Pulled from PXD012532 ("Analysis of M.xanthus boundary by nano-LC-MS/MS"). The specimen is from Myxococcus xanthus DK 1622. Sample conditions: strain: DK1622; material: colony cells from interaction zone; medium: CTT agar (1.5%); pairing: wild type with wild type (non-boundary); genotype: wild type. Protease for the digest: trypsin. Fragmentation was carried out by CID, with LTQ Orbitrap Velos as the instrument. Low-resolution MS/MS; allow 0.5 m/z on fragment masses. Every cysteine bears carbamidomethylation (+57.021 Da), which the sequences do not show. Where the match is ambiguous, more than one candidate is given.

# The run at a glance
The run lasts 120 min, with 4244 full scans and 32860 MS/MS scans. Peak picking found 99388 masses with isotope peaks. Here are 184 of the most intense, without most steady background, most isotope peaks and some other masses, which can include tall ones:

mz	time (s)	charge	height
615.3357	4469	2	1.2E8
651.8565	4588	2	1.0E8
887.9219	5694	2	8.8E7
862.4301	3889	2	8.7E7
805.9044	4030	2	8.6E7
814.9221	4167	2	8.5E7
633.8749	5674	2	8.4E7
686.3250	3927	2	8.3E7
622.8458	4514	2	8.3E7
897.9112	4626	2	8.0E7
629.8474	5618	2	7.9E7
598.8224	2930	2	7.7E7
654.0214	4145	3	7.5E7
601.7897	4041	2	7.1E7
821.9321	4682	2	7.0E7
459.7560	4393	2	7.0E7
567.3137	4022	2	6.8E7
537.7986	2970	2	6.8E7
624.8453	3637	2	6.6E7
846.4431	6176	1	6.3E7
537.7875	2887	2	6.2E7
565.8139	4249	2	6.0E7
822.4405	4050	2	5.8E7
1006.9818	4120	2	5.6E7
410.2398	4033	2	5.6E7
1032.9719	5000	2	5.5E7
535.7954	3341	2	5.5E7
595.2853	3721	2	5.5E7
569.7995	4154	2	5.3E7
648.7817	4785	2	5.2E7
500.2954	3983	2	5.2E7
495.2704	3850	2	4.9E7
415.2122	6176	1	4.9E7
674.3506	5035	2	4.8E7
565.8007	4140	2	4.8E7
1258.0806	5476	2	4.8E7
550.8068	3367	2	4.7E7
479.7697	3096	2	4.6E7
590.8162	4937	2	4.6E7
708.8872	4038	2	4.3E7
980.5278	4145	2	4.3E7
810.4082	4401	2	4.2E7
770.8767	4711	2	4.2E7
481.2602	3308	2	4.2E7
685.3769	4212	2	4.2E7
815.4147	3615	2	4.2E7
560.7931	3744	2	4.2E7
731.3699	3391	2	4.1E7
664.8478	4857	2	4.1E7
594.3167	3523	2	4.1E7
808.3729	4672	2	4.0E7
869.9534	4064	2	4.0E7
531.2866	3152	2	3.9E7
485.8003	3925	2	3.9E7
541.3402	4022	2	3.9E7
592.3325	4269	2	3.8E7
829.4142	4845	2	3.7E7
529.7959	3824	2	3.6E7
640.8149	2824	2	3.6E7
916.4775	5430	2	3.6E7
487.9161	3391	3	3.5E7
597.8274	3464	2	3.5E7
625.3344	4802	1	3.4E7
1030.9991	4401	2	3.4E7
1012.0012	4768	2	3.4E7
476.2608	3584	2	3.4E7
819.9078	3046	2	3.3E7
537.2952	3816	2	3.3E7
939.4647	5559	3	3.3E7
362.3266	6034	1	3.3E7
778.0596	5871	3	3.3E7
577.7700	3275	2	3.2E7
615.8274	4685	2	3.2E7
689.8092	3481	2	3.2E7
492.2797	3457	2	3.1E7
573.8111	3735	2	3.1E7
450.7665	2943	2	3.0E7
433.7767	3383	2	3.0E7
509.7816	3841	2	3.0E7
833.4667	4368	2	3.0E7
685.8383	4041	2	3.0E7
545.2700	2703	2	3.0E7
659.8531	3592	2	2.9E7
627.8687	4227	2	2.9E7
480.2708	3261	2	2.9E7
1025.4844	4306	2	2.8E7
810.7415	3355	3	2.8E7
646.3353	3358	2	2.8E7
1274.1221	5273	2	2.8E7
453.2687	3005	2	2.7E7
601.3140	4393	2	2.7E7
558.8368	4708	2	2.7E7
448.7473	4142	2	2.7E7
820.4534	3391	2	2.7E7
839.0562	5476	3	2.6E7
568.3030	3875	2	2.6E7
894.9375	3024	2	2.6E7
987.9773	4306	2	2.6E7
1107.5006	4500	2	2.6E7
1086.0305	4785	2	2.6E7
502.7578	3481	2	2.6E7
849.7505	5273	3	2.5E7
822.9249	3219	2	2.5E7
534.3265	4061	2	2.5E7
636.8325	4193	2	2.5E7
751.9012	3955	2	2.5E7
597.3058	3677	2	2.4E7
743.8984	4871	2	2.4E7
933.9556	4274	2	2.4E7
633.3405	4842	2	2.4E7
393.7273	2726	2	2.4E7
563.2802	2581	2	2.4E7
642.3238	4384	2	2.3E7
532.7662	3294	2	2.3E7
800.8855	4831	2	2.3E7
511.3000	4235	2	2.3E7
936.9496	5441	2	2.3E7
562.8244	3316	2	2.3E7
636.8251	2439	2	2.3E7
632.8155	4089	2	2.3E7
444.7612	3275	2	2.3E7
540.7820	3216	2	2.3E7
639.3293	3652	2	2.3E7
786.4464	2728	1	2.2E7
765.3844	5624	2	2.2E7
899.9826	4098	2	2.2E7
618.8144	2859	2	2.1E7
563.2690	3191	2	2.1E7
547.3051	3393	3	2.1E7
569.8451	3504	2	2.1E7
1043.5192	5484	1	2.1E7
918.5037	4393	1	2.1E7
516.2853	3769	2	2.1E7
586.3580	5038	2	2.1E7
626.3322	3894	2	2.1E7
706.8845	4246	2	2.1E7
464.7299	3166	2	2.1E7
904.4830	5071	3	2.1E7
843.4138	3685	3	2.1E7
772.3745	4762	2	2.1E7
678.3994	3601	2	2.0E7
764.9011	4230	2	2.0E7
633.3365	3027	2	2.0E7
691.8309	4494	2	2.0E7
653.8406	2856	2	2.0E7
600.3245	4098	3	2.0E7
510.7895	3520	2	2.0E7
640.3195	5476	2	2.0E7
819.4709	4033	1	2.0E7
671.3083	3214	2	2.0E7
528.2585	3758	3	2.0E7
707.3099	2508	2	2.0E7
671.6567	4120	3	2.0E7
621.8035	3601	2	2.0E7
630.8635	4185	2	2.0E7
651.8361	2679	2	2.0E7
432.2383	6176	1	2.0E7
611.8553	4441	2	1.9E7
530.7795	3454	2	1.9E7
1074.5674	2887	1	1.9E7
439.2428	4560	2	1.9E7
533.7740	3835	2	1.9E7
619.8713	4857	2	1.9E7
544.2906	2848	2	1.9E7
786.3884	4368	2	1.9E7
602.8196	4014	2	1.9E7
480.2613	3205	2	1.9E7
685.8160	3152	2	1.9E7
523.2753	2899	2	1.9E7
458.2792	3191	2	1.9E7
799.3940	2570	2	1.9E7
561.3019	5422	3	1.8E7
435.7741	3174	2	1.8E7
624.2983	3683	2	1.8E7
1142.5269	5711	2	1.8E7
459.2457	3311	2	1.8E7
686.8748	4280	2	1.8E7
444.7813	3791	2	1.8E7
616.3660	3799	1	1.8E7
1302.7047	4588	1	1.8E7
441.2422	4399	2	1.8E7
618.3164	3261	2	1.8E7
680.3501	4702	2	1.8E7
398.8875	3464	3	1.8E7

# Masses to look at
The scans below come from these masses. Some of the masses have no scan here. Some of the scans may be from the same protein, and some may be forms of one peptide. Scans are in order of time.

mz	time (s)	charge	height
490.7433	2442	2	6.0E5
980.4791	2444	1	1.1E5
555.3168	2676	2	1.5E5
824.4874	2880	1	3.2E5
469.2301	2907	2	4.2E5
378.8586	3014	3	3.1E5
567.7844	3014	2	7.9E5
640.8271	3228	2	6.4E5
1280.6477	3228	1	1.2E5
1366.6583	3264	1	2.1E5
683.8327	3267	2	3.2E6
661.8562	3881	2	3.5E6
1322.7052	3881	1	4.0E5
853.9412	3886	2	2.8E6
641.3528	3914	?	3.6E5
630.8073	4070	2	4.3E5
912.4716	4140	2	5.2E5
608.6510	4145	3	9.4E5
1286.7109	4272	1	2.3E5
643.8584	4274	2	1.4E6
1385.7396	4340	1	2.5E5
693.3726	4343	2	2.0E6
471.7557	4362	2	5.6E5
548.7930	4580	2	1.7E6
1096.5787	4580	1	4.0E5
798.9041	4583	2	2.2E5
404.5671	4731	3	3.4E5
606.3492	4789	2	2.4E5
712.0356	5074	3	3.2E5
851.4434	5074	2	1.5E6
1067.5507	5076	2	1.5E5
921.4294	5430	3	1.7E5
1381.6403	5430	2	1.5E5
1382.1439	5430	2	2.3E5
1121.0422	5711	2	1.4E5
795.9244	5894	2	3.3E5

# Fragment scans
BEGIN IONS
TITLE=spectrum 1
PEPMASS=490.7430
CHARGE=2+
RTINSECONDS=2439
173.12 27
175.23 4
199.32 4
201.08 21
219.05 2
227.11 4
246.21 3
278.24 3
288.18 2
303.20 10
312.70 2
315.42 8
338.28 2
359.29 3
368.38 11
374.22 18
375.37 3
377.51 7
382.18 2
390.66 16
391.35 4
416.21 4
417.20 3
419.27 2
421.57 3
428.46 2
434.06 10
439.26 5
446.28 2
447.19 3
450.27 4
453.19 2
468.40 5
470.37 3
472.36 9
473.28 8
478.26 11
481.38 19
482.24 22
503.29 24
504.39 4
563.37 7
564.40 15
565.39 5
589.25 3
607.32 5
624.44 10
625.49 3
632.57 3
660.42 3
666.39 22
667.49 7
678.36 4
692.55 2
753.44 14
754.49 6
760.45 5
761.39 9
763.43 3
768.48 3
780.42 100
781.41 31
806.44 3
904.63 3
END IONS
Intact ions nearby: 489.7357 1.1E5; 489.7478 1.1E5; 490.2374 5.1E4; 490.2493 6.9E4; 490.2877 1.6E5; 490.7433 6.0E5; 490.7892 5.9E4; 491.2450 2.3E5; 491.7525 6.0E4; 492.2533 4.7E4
Likeliest peptide: SINYEAGAR (0.99)
Peaks accounted for: 173.12 [a2]; 175.23 [y1]; 201.08 [b2]; 246.21 [y2]; 303.20 [y3]; 374.22 [y4]; 375.37 [y4 13C]; 390.66 [y7++]; 450.27 [a4]; 478.26 [b4]; 503.29 [y5]; 504.39 [y5 13C]; 589.25 [b5-H2O]; 607.32 [b5]; 660.42 [b6-H2O]; 666.39 [y6]; 667.49 [y6 13C]; 678.36 [b6]; 763.43 [y7-NH3]; 780.42 [y7]; 781.41 [y7 13C]; 806.44 [b8]

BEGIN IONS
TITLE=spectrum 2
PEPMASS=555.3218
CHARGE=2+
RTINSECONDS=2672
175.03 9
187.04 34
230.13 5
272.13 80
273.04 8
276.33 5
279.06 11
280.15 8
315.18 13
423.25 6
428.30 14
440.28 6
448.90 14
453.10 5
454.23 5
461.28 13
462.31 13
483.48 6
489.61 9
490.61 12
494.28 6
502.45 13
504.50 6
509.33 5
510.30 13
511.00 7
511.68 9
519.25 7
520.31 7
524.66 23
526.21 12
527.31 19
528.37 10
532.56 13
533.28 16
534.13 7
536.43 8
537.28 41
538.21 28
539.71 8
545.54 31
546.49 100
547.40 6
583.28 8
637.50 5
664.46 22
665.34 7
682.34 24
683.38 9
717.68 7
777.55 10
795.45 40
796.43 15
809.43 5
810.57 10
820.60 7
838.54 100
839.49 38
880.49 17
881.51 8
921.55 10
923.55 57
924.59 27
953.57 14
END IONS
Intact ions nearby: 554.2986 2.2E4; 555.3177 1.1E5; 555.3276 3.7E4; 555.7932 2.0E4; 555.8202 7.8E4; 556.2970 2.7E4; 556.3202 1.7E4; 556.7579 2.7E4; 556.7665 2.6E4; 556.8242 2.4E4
Likeliest peptide: TSGSIHVLKPA (0.99)
Peaks accounted for: 187.04 [y2]; 315.18 [y3 or b4-H2O]; 428.30 [y4]; 461.28 [y9++]; 509.33 [y5-H2O]; 510.30 [y5-NH3]; 527.31 [y5]; 546.49 [parent-H2O++]; 583.28 [b6]; 664.46 [y6]; 682.34 [b7]; 683.38 [b7 13C]; 777.55 [y7]; 795.45 [b8]; 796.43 [b8 13C]; 921.55 [y9]; 923.55 [b9]; 924.59 [b9 13C]

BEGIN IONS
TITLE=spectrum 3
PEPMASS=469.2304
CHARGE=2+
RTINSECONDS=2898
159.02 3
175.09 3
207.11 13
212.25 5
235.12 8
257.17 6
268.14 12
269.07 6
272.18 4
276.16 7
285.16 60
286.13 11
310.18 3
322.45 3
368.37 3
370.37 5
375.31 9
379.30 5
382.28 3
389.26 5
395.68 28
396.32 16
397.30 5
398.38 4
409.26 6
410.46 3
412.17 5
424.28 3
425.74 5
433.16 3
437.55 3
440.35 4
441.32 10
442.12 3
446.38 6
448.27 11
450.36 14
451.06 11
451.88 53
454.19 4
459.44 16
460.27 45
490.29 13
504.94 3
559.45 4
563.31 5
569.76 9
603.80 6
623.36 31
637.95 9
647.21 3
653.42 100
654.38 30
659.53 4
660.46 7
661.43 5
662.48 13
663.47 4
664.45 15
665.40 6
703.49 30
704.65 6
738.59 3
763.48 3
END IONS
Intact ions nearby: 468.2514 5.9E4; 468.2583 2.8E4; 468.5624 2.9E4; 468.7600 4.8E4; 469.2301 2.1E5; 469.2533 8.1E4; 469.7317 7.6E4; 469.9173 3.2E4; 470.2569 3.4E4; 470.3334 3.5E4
Likeliest peptide: FHYDSIR (0.90)
Peaks accounted for: 175.09 [y1]; 257.17 [a2]; 268.14 [b2-NH3]; 285.16 [b2]; 375.31 [y3]; 395.68 [y6++]; 448.27 [b3]; 460.27 [parent-H2O++]; 490.29 [y4]; 563.31 [b4]; 653.42 [y5]; 654.38 [y5 13C]; 763.48 [b6]

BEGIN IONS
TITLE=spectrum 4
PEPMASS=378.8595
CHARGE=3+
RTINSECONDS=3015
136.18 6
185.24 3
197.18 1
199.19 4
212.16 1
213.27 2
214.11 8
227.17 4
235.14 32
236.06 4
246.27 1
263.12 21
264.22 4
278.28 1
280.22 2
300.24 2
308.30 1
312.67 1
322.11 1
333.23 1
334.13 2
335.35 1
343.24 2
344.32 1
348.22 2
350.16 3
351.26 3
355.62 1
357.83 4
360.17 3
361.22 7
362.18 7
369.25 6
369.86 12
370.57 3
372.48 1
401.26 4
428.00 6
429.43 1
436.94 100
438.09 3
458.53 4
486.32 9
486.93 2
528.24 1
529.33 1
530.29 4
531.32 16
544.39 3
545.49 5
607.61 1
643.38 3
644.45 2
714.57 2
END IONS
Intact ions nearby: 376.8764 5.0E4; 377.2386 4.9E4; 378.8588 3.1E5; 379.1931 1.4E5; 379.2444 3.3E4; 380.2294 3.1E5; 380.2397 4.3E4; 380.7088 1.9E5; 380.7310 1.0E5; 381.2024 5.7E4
Likeliest peptide: YVASALDHMK (0.99)
Peaks accounted for: 235.14 [a2]; 263.12 [b2]; 334.13 [b3]; 357.83 [y6++]; 401.26 [y7++]; 436.94 [y8++]; 486.32 [y9++]; 530.29 [y4]; 643.38 [y5]

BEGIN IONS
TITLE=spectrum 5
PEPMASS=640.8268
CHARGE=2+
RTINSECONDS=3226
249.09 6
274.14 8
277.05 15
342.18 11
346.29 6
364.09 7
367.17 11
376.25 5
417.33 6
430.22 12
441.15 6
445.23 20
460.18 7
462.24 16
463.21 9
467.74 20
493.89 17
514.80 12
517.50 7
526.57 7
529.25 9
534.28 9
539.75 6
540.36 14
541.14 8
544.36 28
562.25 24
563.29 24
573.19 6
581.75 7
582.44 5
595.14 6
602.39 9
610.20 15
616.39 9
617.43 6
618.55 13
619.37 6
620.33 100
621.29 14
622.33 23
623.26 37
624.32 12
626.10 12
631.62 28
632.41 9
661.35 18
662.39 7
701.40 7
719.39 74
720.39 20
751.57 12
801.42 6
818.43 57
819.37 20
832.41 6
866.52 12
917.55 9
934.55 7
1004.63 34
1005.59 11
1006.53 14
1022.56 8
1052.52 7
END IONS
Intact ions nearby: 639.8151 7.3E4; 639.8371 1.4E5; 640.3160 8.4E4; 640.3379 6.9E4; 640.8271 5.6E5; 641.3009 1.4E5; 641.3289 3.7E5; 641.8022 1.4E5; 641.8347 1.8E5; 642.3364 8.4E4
Likeliest peptide: FESVVVGTSEAR (0.99)
Peaks accounted for: 249.09 [a2]; 277.05 [b2]; 346.29 [b3-H2O]; 364.09 [b3]; 445.23 [b4-H2O or y4-NH3]; 462.24 [y4]; 463.21 [b4]; 534.28 [a5]; 544.36 [b5-H2O]; 562.25 [b5]; 563.29 [y5]; 620.33 [y6]; 621.29 [y6 13C]; 661.35 [b6]; 662.39 [b6 13C]; 701.40 [y7-H2O]; 719.39 [y7]; 720.39 [y7 13C]; 818.43 [y8]; 917.55 [y9]; 1004.63 [y10]; 1005.59 [y10 13C]

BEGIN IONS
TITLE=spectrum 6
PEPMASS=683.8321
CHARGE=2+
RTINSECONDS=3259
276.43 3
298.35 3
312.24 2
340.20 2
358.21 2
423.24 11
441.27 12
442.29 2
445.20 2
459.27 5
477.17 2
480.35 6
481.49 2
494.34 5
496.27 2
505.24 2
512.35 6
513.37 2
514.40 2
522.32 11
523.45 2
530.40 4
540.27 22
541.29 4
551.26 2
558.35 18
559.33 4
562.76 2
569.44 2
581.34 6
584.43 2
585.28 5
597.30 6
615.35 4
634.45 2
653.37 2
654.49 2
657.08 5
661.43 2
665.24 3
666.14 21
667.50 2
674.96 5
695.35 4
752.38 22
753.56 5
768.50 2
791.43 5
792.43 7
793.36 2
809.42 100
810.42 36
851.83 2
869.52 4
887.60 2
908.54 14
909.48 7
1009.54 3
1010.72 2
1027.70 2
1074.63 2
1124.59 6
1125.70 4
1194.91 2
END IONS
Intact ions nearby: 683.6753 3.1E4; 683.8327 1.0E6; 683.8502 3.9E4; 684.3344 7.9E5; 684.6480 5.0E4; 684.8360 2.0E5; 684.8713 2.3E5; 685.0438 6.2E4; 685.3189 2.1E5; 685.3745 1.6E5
Likeliest peptide: ELDTVGGNTGFTR (0.99)
Peaks accounted for: 340.20 [b3-H2O]; 358.21 [b3]; 423.24 [y3]; 441.27 [b4-H2O]; 442.29 [b4-H2O 13C]; 459.27 [b4]; 480.35 [y4]; 481.49 [y4 13C]; 530.40 [a5]; 540.27 [b5-H2O]; 558.35 [b5]; 559.33 [b5 13C]; 581.34 [y5]; 597.30 [b6-H2O]; 615.35 [b6]; 674.96 [parent-H2O++]; 695.35 [y6]; 752.38 [y7]; 753.56 [y7 13C]; 791.43 [y8-H2O]; 792.43 [y8-NH3]; 793.36 [y8-NH3 13C]; 809.42 [y8]; 810.42 [y8 13C]; 869.52 [b9-H2O]; 887.60 [b9]; 908.54 [y9]; 909.48 [y9 13C]; 1009.54 [y10]; 1010.72 [y10 13C]; 1124.59 [y11]; 1125.70 [y11 13C]

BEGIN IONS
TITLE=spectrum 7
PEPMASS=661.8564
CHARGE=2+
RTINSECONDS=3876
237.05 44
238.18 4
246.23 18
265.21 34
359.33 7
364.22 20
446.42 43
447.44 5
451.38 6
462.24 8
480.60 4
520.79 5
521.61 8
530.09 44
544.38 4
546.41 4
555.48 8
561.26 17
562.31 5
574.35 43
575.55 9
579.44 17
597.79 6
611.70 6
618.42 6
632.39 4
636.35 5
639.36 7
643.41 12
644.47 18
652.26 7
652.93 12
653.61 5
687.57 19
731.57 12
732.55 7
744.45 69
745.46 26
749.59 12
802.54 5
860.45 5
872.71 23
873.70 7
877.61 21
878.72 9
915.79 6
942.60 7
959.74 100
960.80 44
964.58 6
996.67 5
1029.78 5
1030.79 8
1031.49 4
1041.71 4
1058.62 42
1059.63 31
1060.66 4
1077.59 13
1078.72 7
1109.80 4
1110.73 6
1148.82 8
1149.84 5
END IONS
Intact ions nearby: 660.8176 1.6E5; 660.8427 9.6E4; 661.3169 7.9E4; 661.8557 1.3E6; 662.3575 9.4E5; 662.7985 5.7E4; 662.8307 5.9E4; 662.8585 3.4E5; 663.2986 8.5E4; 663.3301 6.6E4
Likeliest peptide: TYVSQGLQSIAR (0.99)
Peaks accounted for: 237.05 [a2]; 246.23 [y2]; 265.21 [b2]; 359.33 [y3]; 364.22 [b3]; 446.42 [y4]; 447.44 [y4 13C]; 451.38 [b4]; 480.60 [y9++]; 530.09 [y10++]; 561.26 [b5-H2O]; 574.35 [y5]; 579.44 [b5]; 618.42 [b6-H2O]; 636.35 [b6]; 652.93 [parent-H2O++]; 687.57 [y6]; 731.57 [b7-H2O]; 744.45 [y7]; 745.46 [y7 13C]; 749.59 [b7]; 860.45 [b8-NH3]; 872.71 [y8]; 873.70 [y8 13C]; 877.61 [b8]; 878.72 [b8 13C]; 942.60 [y9-NH3]; 959.74 [y9]; 960.80 [y9 13C]; 964.58 [b9]; 1041.71 [y10-NH3]; 1058.62 [y10]; 1059.63 [y10 13C]; 1077.59 [b10]; 1078.72 [b10 13C]; 1148.82 [b11]; 1149.84 [b11 13C]

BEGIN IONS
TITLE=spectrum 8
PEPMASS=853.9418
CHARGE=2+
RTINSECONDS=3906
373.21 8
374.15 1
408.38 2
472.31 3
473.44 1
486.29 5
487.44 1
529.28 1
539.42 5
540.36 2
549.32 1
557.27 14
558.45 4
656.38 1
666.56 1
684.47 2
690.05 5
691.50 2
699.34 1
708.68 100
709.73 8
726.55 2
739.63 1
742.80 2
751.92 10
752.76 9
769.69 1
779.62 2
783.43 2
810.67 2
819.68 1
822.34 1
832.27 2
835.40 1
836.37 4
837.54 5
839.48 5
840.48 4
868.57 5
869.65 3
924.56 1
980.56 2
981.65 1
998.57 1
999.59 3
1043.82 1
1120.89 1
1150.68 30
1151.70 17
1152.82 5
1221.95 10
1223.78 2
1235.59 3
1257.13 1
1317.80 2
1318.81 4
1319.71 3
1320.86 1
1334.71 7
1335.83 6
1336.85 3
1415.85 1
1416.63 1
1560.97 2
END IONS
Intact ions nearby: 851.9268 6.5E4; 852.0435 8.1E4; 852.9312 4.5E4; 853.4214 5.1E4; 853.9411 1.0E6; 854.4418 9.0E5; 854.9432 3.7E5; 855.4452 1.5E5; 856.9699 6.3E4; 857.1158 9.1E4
Likeliest peptide: GFSPPAPGQPDAVLPEK (0.99)
Peaks accounted for: 373.21 [y3]; 374.15 [y3 13C]; 539.42 [b6-H2O]; 557.27 [b6]; 558.45 [b6 13C]; 708.68 [y14++]; 751.92 [y15++]; 839.48 [b9]; 868.57 [y8]; 869.65 [y8 13C]; 1150.68 [y11]; 1151.70 [y11 13C]; 1318.81 [y13]; 1319.71 [y13 13C]; 1334.71 [b14]; 1335.83 [b14 13C]; 1560.97 [b16]

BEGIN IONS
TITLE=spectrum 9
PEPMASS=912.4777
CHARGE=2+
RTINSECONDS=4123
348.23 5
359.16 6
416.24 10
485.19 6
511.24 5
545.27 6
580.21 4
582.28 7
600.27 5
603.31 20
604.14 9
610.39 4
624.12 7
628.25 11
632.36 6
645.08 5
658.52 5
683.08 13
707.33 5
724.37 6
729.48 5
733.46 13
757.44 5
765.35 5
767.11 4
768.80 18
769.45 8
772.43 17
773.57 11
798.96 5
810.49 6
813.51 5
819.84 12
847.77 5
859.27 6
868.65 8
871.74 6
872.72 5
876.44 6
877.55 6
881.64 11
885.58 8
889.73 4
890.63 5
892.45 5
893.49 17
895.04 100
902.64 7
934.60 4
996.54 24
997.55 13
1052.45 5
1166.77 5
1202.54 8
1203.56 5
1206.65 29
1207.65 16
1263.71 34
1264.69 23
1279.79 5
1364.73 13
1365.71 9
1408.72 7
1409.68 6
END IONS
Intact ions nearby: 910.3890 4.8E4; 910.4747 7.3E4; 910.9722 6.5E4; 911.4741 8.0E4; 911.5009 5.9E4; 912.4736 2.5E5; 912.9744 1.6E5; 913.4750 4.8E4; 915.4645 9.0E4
Likeliest peptide: WTATTGPLSHNLELGAR (0.99)
Peaks accounted for: 359.16 [b3]; 416.24 [y4]; 545.27 [y5]; 600.27 [b6-H2O]; 632.36 [y12++]; 658.52 [y6]; 683.08 [y13++]; 733.46 [y14++]; 768.80 [y15++]; 772.43 [y7]; 773.57 [y7 13C]; 819.84 [y16++]; 892.45 [y8-NH3]; 996.54 [y9]; 997.55 [y9 13C]; 1052.45 [b10]; 1206.65 [y11]; 1207.65 [y11 13C]; 1263.71 [y12]; 1264.69 [y12 13C]; 1279.79 [b12]; 1364.73 [y13]; 1365.71 [y13 13C]; 1408.72 [b13]; 1409.68 [b13 13C]

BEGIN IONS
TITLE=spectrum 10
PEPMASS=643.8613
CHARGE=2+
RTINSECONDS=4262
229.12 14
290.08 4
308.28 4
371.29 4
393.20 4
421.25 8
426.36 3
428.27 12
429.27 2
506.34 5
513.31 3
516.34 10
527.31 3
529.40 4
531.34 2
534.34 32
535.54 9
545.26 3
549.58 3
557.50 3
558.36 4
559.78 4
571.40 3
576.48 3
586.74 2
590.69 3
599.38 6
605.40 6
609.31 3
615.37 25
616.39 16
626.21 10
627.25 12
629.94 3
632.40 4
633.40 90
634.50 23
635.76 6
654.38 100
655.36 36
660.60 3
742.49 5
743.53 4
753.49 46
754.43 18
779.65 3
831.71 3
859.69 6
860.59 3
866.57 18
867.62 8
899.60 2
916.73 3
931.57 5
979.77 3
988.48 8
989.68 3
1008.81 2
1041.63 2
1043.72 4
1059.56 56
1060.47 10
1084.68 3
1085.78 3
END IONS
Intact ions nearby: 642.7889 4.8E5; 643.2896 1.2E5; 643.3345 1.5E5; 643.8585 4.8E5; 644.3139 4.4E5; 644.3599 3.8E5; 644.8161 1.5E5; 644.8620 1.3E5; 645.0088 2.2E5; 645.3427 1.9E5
Likeliest peptide: GSYLLVPEGPVR (0.99)
Peaks accounted for: 290.08 [b3-H2O]; 308.28 [b3]; 371.29 [y3]; 393.20 [a4]; 421.25 [b4]; 428.27 [y4]; 429.27 [y4 13C]; 506.34 [a5]; 516.34 [b5-H2O]; 534.34 [b5]; 605.40 [a6]; 615.37 [b6-H2O or y11++]; 633.40 [b6]; 634.50 [b6 13C]; 654.38 [y6]; 655.36 [y6 13C]; 753.49 [y7]; 754.43 [y7 13C]; 866.57 [y8]; 867.62 [y8 13C]; 979.77 [y9]; 1084.68 [a11]

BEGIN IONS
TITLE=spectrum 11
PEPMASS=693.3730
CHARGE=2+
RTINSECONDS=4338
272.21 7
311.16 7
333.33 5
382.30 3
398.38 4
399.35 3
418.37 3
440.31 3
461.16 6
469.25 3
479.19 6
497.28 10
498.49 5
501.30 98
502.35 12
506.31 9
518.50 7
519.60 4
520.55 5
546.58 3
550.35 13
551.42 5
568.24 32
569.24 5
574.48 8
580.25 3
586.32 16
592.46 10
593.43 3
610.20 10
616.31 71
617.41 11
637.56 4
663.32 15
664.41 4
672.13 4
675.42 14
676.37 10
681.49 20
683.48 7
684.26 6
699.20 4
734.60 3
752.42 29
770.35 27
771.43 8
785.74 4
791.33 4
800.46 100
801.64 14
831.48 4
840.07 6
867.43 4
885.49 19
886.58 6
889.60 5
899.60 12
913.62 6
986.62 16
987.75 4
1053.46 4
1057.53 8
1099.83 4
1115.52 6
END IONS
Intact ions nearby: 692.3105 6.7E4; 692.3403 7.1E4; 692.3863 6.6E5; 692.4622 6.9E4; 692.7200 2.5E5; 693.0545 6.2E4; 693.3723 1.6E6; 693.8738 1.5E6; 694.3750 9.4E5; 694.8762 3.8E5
Likeliest peptide: GASIASVLADPASAR (0.99)
Peaks accounted for: 311.16 [b4-H2O]; 333.33 [y3]; 382.30 [b5-H2O]; 469.25 [b6-H2O]; 501.30 [y5]; 502.35 [y5 13C]; 568.24 [b7-H2O]; 569.24 [b7-H2O 13C]; 586.32 [b7]; 616.31 [y6]; 617.41 [y6 13C]; 681.49 [b8-H2O]; 752.42 [b9-H2O]; 770.35 [b9]; 771.43 [b9 13C]; 800.46 [y8]; 801.64 [y8 13C]; 867.43 [b10-H2O]; 885.49 [b10]; 886.58 [b10 13C]; 899.60 [y9]; 986.62 [y10]; 987.75 [y10 13C]; 1057.53 [y11]

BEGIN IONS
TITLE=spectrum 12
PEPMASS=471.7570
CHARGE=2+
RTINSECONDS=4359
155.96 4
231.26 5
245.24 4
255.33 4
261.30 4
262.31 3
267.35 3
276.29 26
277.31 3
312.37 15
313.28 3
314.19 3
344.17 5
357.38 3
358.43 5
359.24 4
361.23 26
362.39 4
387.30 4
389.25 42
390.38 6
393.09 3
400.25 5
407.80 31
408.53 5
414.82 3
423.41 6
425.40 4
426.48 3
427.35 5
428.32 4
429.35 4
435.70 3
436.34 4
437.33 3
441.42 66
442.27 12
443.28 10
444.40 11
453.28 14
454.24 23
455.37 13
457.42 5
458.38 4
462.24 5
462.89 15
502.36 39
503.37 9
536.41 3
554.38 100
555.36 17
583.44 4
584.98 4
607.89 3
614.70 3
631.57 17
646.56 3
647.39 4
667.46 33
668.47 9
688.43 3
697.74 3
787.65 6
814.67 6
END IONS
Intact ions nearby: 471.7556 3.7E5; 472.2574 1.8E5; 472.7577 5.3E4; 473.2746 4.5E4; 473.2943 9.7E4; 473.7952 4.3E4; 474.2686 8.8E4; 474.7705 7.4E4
Likeliest peptide: AGFLLEGVH (0.99)
Peaks accounted for: 255.33 [y2]; 276.29 [b3]; 312.37 [y3]; 389.25 [b4]; 390.38 [b4 13C]; 407.80 [y7++]; 423.41 [y4-H2O]; 441.42 [y4]; 442.27 [y4 13C]; 462.89 [parent-H2O++]; 502.36 [b5]; 503.37 [b5 13C]; 536.41 [y5-H2O]; 554.38 [y5]; 555.36 [y5 13C]; 631.57 [b6]; 667.46 [y6]; 668.47 [y6 13C]; 688.43 [b7]; 787.65 [b8]; 814.67 [y7]

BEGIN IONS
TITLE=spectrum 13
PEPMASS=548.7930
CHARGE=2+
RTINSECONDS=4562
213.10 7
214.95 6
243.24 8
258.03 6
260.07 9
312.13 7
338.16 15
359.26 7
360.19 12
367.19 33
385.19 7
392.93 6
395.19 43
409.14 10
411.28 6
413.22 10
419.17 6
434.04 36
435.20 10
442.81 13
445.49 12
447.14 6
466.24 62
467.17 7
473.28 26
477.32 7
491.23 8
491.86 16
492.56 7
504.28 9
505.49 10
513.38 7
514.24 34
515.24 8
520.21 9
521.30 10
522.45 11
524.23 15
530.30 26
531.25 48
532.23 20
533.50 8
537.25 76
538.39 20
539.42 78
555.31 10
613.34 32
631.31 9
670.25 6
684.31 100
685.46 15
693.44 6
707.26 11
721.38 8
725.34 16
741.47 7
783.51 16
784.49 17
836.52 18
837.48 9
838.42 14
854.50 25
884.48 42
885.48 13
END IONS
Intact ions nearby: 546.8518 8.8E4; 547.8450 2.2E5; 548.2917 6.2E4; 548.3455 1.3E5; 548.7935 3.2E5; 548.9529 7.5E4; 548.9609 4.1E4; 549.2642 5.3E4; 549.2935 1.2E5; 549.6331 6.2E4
Likeliest peptide: ELGLFAGAYR (0.99)
Peaks accounted for: 243.24 [b2]; 338.16 [y2]; 385.19 [a4]; 395.19 [b4-H2O]; 409.14 [y3]; 413.22 [b4]; 466.24 [y4]; 467.17 [y4 13C]; 520.21 [y5-NH3]; 537.25 [y5]; 538.39 [y5 13C]; 539.42 [parent-H2O++]; 613.34 [b6-H2O]; 631.31 [b6]; 670.25 [b7-H2O]; 684.31 [y6]; 685.46 [y6 13C]; 741.47 [b8-H2O]; 854.50 [y8]

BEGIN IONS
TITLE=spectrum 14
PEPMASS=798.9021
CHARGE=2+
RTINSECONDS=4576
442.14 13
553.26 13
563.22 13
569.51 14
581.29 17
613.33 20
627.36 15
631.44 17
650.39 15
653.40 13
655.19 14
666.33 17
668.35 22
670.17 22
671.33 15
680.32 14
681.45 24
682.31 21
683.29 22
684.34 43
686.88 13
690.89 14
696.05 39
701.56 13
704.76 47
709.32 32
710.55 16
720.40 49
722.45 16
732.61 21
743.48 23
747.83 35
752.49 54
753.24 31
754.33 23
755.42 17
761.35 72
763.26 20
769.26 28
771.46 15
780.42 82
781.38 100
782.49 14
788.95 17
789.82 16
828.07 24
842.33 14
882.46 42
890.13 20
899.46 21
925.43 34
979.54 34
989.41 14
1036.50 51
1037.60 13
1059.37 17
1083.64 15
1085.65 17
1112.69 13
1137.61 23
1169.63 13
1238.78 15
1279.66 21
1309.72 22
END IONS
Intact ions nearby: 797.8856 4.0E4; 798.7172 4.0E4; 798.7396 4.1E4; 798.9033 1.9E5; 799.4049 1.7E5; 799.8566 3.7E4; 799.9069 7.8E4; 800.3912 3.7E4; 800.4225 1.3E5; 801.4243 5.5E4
Relative to scan 9, the neutral mass is about 227.15 Da lighter. Shared peaks include scan 9's b12. Moved by the same mass, divided by the ion's charge: scan 9's y9 to 769.26 (y7 here), y11 to 979.54 (y9 here), y12 to 1036.50 (y10 here), y13 to 1137.61 (y11 here), y13++ to 569.51 (y11++ here).
Likeliest peptide: WTATTGPLSHNLELG (0.99)
Peaks accounted for: 569.51 [y11++]; 682.31 [y6]; 704.76 [b13++]; 761.35 [b14++]; 769.26 [y7]; 882.46 [y8]; 979.54 [y9]; 1036.50 [y10]; 1037.60 [y10 13C]; 1137.61 [y11]; 1238.78 [y12]; 1279.66 [b12]; 1309.72 [y13]

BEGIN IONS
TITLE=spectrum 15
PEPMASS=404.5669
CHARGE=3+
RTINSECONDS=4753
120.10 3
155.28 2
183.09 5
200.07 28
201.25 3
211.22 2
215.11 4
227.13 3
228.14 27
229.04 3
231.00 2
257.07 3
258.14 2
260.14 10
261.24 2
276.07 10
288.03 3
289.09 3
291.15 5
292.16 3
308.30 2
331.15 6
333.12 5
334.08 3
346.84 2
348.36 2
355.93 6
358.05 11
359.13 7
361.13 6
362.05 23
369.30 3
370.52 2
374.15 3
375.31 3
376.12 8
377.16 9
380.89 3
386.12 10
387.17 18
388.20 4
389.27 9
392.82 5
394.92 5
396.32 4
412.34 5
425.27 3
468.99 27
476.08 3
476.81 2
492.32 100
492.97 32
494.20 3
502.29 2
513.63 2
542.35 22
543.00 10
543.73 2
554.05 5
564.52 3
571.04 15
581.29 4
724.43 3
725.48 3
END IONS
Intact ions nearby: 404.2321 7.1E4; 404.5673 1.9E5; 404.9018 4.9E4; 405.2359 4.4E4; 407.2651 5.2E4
Against scan 12, the neutral mass is about 269.18 Da heavier. Shared peaks include that scan's b3, b4 and b5. Moved by the same mass, divided by the ion's charge: scan 12's y3 to 581.29 (y5 here), y7++ to 542.35 (y9++ here).
Likeliest peptide: AGFLLEGVHLR (0.99)
Peaks accounted for: 120.10 [imm(F)]; 276.07 [b3]; 362.05 [y9+++]; 389.27 [b4]; 425.27 [y3]; 468.99 [y8++]; 502.29 [b5]; 542.35 [y9++]; 571.04 [y10++]; 581.29 [y5]

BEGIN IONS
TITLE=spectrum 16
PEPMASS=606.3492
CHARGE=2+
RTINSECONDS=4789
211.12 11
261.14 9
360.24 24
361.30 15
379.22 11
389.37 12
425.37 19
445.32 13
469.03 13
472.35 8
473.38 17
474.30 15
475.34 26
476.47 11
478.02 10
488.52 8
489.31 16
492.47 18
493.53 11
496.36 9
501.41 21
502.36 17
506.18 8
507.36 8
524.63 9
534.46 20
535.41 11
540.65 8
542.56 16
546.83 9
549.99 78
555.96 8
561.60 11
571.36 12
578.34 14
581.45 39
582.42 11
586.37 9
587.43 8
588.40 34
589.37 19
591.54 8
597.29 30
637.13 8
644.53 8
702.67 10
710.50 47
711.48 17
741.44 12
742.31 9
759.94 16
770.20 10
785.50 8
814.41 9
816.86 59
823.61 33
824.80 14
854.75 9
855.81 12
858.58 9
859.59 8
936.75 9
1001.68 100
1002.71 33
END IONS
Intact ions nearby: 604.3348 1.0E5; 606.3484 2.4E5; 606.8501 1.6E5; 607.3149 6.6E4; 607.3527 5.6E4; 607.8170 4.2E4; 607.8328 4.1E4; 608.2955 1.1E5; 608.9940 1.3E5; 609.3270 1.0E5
The same neutral mass as scan 15, in a different charge state. Shared peaks include that scan's b4, y3, y5, y8++ and y9++.
Likeliest peptide: AGFLLEGVHLR (0.99)
Peaks accounted for: 389.37 [b4]; 425.37 [y3]; 469.03 [y8++]; 542.56 [y9++]; 581.45 [y5]; 582.42 [y5 13C]; 710.50 [y6]; 711.48 [y6 13C]; 823.61 [y7]; 824.80 [y7 13C]; 936.75 [y8]

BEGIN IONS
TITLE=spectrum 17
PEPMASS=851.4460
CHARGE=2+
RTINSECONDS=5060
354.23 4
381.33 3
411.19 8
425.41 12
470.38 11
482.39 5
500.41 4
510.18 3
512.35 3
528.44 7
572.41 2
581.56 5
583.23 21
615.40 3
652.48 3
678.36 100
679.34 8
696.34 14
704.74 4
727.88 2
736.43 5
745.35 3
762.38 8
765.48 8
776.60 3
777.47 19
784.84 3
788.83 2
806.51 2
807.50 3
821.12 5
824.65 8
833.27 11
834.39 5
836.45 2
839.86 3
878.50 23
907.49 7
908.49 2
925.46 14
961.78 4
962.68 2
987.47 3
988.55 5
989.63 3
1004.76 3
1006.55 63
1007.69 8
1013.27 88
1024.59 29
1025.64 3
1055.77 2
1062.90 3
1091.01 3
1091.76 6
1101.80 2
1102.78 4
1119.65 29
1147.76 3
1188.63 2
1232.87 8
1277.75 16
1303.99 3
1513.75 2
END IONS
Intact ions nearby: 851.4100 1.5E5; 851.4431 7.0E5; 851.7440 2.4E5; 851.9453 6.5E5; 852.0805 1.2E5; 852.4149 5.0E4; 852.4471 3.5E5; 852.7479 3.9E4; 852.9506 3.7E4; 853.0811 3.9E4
Likeliest peptide: DDPAAILQTVPGVYSR (0.99)
Peaks accounted for: 425.41 [y3]; 470.38 [b5]; 583.23 [b6]; 652.48 [y12++]; 678.36 [y6]; 679.34 [y6 13C]; 696.34 [b7]; 736.43 [y14++]; 777.47 [y7]; 806.51 [b8-H2O]; 807.50 [b8-NH3]; 878.50 [y8]; 907.49 [b9-H2O]; 925.46 [b9]; 988.55 [y9-H2O]; 1006.55 [y9]; 1007.69 [y9 13C]; 1024.59 [b10]; 1025.64 [b10 13C]; 1119.65 [y10]; 1232.87 [y11]; 1277.75 [b13]

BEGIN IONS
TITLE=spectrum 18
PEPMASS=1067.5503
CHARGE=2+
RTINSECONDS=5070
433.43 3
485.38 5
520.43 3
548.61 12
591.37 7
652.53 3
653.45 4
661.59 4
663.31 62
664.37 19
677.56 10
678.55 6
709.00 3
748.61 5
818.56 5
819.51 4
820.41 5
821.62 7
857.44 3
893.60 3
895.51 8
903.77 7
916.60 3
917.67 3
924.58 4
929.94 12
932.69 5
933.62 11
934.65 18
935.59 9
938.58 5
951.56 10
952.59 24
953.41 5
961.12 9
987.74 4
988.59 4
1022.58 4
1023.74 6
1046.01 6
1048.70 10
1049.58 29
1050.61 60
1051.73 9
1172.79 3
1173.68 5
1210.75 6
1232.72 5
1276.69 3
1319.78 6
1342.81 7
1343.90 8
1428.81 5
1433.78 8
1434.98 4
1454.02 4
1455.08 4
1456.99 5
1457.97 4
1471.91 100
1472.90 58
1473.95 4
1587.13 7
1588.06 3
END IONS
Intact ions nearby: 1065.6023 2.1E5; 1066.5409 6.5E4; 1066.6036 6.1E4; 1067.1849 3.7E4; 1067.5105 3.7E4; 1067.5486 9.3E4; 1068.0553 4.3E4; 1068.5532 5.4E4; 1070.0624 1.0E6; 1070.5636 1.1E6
Against scan 17, this peptide measures about 432.21 Da heavier. The peaks in common include scan 17's y11 and y12++. Shifted by that mass: scan 17's b10 to 1456.99 (b13 here).
Likeliest peptide: FERDDPAAILQTVPGVYSR (0.90)
Peaks accounted for: 433.43 [b3]; 520.43 [a4]; 548.61 [b4]; 652.53 [y12++]; 661.59 [y6-NH3]; 663.31 [b5]; 664.37 [b5 13C]; 929.94 [y17++]; 988.59 [y9-H2O]; 1232.72 [y11]; 1454.02 [y14-H2O]; 1456.99 [b13]; 1457.97 [b13 13C]; 1471.91 [y14]; 1472.90 [y14 13C]; 1587.13 [y15]; 1588.06 [y15 13C]

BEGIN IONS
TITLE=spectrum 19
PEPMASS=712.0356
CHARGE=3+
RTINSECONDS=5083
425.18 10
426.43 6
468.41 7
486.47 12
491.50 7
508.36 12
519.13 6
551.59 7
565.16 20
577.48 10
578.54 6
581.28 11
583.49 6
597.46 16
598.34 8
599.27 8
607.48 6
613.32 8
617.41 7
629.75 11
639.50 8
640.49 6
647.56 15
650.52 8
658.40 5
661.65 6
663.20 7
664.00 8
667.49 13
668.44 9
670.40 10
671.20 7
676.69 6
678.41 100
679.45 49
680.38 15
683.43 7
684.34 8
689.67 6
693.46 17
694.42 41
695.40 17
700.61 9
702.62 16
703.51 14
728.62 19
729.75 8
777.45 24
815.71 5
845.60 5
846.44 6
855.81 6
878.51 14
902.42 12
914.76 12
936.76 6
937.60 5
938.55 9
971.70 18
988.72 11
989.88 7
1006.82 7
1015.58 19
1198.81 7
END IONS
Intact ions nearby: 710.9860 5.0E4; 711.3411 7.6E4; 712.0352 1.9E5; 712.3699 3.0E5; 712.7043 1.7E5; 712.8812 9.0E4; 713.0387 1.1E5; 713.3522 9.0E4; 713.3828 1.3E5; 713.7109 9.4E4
Relative to scan 17, this peptide measures about 432.21 Da heavier. The peaks in common include that scan's y3, y6, y7 and y8. Shifted by that mass: scan 17's b5 to 902.42 (b8 here), b6 to 1015.58 (b9 here).
Likeliest peptide: FERDDPAAILQTVPGVYSR (0.99)
Peaks accounted for: 425.18 [y3]; 508.36 [b9++]; 581.28 [y5]; 670.40 [b12-H2O++]; 678.41 [y6]; 777.45 [y7]; 846.44 [b16-H2O++]; 878.51 [y8]; 902.42 [b8]; 971.70 [b18-H2O++]; 1015.58 [b9]

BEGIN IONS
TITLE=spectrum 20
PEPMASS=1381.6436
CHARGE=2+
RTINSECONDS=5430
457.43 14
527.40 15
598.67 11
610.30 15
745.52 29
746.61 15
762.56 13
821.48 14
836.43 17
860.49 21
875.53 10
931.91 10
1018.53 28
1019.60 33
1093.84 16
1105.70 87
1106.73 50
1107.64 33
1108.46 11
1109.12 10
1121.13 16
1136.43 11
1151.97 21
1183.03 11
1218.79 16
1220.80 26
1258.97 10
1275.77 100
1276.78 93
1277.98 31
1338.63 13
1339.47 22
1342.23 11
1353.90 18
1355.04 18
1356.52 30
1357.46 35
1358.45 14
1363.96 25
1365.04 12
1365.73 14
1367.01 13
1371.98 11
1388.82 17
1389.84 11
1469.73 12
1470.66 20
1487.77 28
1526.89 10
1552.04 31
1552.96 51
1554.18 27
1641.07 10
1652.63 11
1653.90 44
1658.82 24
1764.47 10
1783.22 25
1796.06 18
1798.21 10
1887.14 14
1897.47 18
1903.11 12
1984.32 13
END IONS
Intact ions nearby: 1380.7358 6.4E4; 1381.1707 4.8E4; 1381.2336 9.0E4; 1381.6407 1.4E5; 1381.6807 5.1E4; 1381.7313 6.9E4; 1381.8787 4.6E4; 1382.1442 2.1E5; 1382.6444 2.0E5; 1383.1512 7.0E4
Likeliest peptide: LGYSDEDSNETYLGLSSADFAAAPLR (0.90)
Peaks accounted for: 527.40 [y5]; 598.67 [y6]; 745.52 [y7]; 746.61 [y7 13C]; 762.56 [b7-H2O]; 860.49 [y8]; 1018.53 [y10]; 1105.70 [y11]; 1106.73 [y11 13C]; 1218.79 [y12]; 1275.77 [y13]; 1276.78 [y13 13C]; 1356.52 [b12-H2O]; 1357.46 [b12-NH3]; 1358.45 [b12-NH3 13C]; 1388.82 [y14]; 1389.84 [y14 13C]; 1469.73 [b13-H2O]; 1470.66 [b13-NH3]; 1487.77 [b13]; 1552.04 [y15]; 1903.11 [b18]

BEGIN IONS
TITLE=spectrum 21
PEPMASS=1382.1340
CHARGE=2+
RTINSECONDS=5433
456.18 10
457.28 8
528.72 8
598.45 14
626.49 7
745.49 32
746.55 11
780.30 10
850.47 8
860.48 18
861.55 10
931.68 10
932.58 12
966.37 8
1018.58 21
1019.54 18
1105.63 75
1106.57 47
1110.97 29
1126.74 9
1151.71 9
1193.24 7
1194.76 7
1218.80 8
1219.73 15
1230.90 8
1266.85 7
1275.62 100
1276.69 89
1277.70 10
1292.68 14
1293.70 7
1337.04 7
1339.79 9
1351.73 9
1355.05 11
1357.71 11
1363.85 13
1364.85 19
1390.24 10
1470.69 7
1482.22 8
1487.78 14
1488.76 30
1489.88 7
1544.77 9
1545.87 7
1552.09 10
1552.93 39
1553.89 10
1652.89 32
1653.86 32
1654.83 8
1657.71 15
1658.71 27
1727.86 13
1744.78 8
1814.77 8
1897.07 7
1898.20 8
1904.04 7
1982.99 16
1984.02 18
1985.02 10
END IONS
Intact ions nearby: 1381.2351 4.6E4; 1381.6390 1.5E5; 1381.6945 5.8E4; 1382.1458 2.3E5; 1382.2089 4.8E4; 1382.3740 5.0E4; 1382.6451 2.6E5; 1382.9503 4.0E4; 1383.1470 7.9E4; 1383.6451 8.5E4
Relative to scan 20, this peptide measures about 0.98 Da heavier. Shared peaks include scan 20's y6, y7, y8, y10, y11, y12 and y13.
Likeliest peptide: LGYSDEDSN(deam)ETYLGLSSADFAAAPLR (0.85); else something else (0.15)
Peaks accounted for: 598.45 [y6]; 745.49 [y7]; 746.55 [y7 13C]; 780.30 [b7]; 860.48 [y8]; 861.55 [y8 13C]; 931.68 [y9]; 1018.58 [y10]; 1105.63 [y11]; 1106.57 [y11 13C]; 1218.80 [y12]; 1275.62 [y13]; 1276.69 [y13 13C]; 1470.69 [b13-H2O]; 1488.76 [b13]; 1489.88 [b13 13C]; 1652.89 [y16]; 1653.86 [y16 13C]; 1658.71 [b15]; 1727.86 [b16-H2O]; 1814.77 [b17-H2O]; 1897.07 [y18]; 1898.20 [y18 13C]; 1904.04 [b18]; 1984.02 [y19]; 1985.02 [y19 13C]

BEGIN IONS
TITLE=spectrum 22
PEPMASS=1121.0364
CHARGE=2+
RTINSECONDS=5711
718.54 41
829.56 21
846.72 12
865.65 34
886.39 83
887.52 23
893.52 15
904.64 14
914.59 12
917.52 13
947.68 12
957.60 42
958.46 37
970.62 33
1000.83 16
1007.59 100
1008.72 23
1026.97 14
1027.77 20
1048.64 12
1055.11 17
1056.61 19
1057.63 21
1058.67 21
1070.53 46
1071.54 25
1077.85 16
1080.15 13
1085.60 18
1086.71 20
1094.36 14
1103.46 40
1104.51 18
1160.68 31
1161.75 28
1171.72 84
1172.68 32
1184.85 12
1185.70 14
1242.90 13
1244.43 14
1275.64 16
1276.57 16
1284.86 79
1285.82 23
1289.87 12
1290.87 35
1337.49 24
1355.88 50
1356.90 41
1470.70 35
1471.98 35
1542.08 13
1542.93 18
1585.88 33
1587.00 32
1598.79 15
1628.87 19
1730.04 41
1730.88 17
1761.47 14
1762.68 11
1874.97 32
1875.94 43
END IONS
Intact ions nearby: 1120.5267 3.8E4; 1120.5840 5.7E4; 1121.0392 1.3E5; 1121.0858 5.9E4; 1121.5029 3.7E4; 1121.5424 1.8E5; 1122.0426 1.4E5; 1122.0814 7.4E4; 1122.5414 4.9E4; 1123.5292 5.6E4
Likeliest peptide: DIPASESAWLDVAGGEYLYGK (0.99)
Peaks accounted for: 829.56 [y7]; 886.39 [y8]; 887.52 [y8 13C]; 957.60 [y9 or b9]; 1056.61 [y10]; 1070.53 [b10]; 1071.54 [b10 13C]; 1171.72 [y11]; 1172.68 [y11 13C]; 1185.70 [b11]; 1284.86 [y12]; 1285.82 [y12 13C]; 1355.88 [b13]; 1356.90 [b13 13C]; 1470.70 [y13]; 1542.08 [y14]; 1598.79 [b16]; 1628.87 [y15]; 1874.97 [b18]; 1875.94 [b18 13C]

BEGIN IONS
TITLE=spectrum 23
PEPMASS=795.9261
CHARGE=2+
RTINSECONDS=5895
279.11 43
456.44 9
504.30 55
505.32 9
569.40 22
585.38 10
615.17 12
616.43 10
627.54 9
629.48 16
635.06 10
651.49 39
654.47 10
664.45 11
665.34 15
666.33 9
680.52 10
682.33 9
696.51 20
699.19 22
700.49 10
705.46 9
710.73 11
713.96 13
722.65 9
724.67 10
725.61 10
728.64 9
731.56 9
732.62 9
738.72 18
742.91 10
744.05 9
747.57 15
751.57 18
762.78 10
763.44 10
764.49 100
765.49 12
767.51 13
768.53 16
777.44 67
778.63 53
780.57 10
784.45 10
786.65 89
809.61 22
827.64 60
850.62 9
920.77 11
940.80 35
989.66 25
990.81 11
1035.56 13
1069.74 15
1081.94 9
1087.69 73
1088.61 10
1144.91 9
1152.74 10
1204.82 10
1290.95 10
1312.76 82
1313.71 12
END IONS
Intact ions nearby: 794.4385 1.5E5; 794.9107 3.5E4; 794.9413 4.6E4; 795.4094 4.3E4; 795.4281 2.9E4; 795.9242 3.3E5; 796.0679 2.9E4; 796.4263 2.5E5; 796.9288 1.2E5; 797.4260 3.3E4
Likeliest peptide: VTLLEDGVLFGPAPY (0.99)
Peaks accounted for: 279.11 [y2]; 504.30 [y5]; 505.32 [y5 13C]; 651.49 [y6]; 700.49 [a7]; 764.49 [y7]; 765.49 [y7 13C]; 786.65 [parent-H2O++]; 809.61 [b8-H2O]; 827.64 [b8]; 940.80 [b9]; 1035.56 [y10]; 1069.74 [b10-H2O]; 1087.69 [b10]; 1088.61 [b10 13C]; 1312.76 [b13]; 1313.71 [b13 13C]

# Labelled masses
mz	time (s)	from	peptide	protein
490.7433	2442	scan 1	SINYEAGAR	TonB dependent receptor (Q1D2E5)
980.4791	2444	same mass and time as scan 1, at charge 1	SINYEAGAR	TonB dependent receptor (Q1D2E5)
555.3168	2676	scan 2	TSGSIHVLKPA	TonB dependent receptor (Q1D2E5)
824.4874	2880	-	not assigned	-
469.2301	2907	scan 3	FHYDSIR	TonB dependent receptor (Q1D2E5)
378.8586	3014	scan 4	YVASALDHMK	TonB dependent receptor (Q1D2E5)
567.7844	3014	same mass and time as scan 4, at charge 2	YVASALDHMK	TonB dependent receptor (Q1D2E5)
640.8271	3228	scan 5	FESVVVGTSEAR	TonB dependent receptor (Q1D2E5)
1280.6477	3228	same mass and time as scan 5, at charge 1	FESVVVGTSEAR	TonB dependent receptor (Q1D2E5)
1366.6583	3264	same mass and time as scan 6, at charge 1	ELDTVGGNTGFTR	TonB dependent receptor (Q1D2E5)
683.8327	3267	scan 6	ELDTVGGNTGFTR	TonB dependent receptor (Q1D2E5)
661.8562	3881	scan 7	TYVSQGLQSIAR	TonB dependent receptor (Q1D2E5)
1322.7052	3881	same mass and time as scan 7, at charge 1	TYVSQGLQSIAR	TonB dependent receptor (Q1D2E5)
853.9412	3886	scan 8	GFSPPAPGQPDAVLPEK	TonB dependent receptor (Q1D2E5)
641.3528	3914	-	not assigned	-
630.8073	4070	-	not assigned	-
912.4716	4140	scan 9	WTATTGPLSHNLELGAR	TonB dependent receptor (Q1D2E5)
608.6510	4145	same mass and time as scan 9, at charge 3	WTATTGPLSHNLELGAR	TonB dependent receptor (Q1D2E5)
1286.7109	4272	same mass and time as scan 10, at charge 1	GSYLLVPEGPVR	TonB dependent receptor (Q1D2E5)
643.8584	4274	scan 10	GSYLLVPEGPVR	TonB dependent receptor (Q1D2E5)
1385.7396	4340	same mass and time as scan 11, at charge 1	GASIASVLADPASAR	TonB dependent receptor (Q1D2E5)
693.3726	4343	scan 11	GASIASVLADPASAR	TonB dependent receptor (Q1D2E5)
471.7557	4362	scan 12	AGFLLEGVH	TonB dependent receptor (Q1D2E5)
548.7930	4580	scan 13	ELGLFAGAYR	TonB dependent receptor (Q1D2E5)
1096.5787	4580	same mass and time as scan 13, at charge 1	ELGLFAGAYR	TonB dependent receptor (Q1D2E5)
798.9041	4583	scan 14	WTATTGPLSHNLELG	TonB dependent receptor (Q1D2E5)
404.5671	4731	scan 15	AGFLLEGVHLR	TonB dependent receptor (Q1D2E5)
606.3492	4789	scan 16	AGFLLEGVHLR	TonB dependent receptor (Q1D2E5)
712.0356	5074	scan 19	FERDDPAAILQTVPGVYSR	TonB dependent receptor (Q1D2E5)
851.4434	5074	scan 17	DDPAAILQTVPGVYSR	TonB dependent receptor (Q1D2E5)
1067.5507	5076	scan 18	FERDDPAAILQTVPGVYSR	TonB dependent receptor (Q1D2E5)
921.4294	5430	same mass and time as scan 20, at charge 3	LGYSDEDSNETYLGLSSADFAAAPLR	TonB dependent receptor (Q1D2E5)
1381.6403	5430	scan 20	LGYSDEDSNETYLGLSSADFAAAPLR	TonB dependent receptor (Q1D2E5)
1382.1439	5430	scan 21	LGYSDEDSN(deam)ETYLGLSSADFAAAPLR	TonB dependent receptor (Q1D2E5)
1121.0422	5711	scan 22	DIPASESAWLDVAGGEYLYGK	TonB dependent receptor (Q1D2E5)
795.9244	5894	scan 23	VTLLEDGVLFGPAPY	TonB dependent receptor (Q1D2E5)

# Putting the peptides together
- Scans 1, 2, 3, 4, 5, 6, 7, 8, 9, 10, 11, 12, 13, 14, 15, 16, 17, 18, 19, 20, 21, 22 and 23: 20 peptides of TonB dependent receptor (MXAN_5023, Q1D2E5). These scans cover residues 109-131, 136-154, 178-192, 235-255, 267-277, 283-295, 302-313, 320-345, 347-356, 396-410, 439-474 and 566-601 of its 802 residues.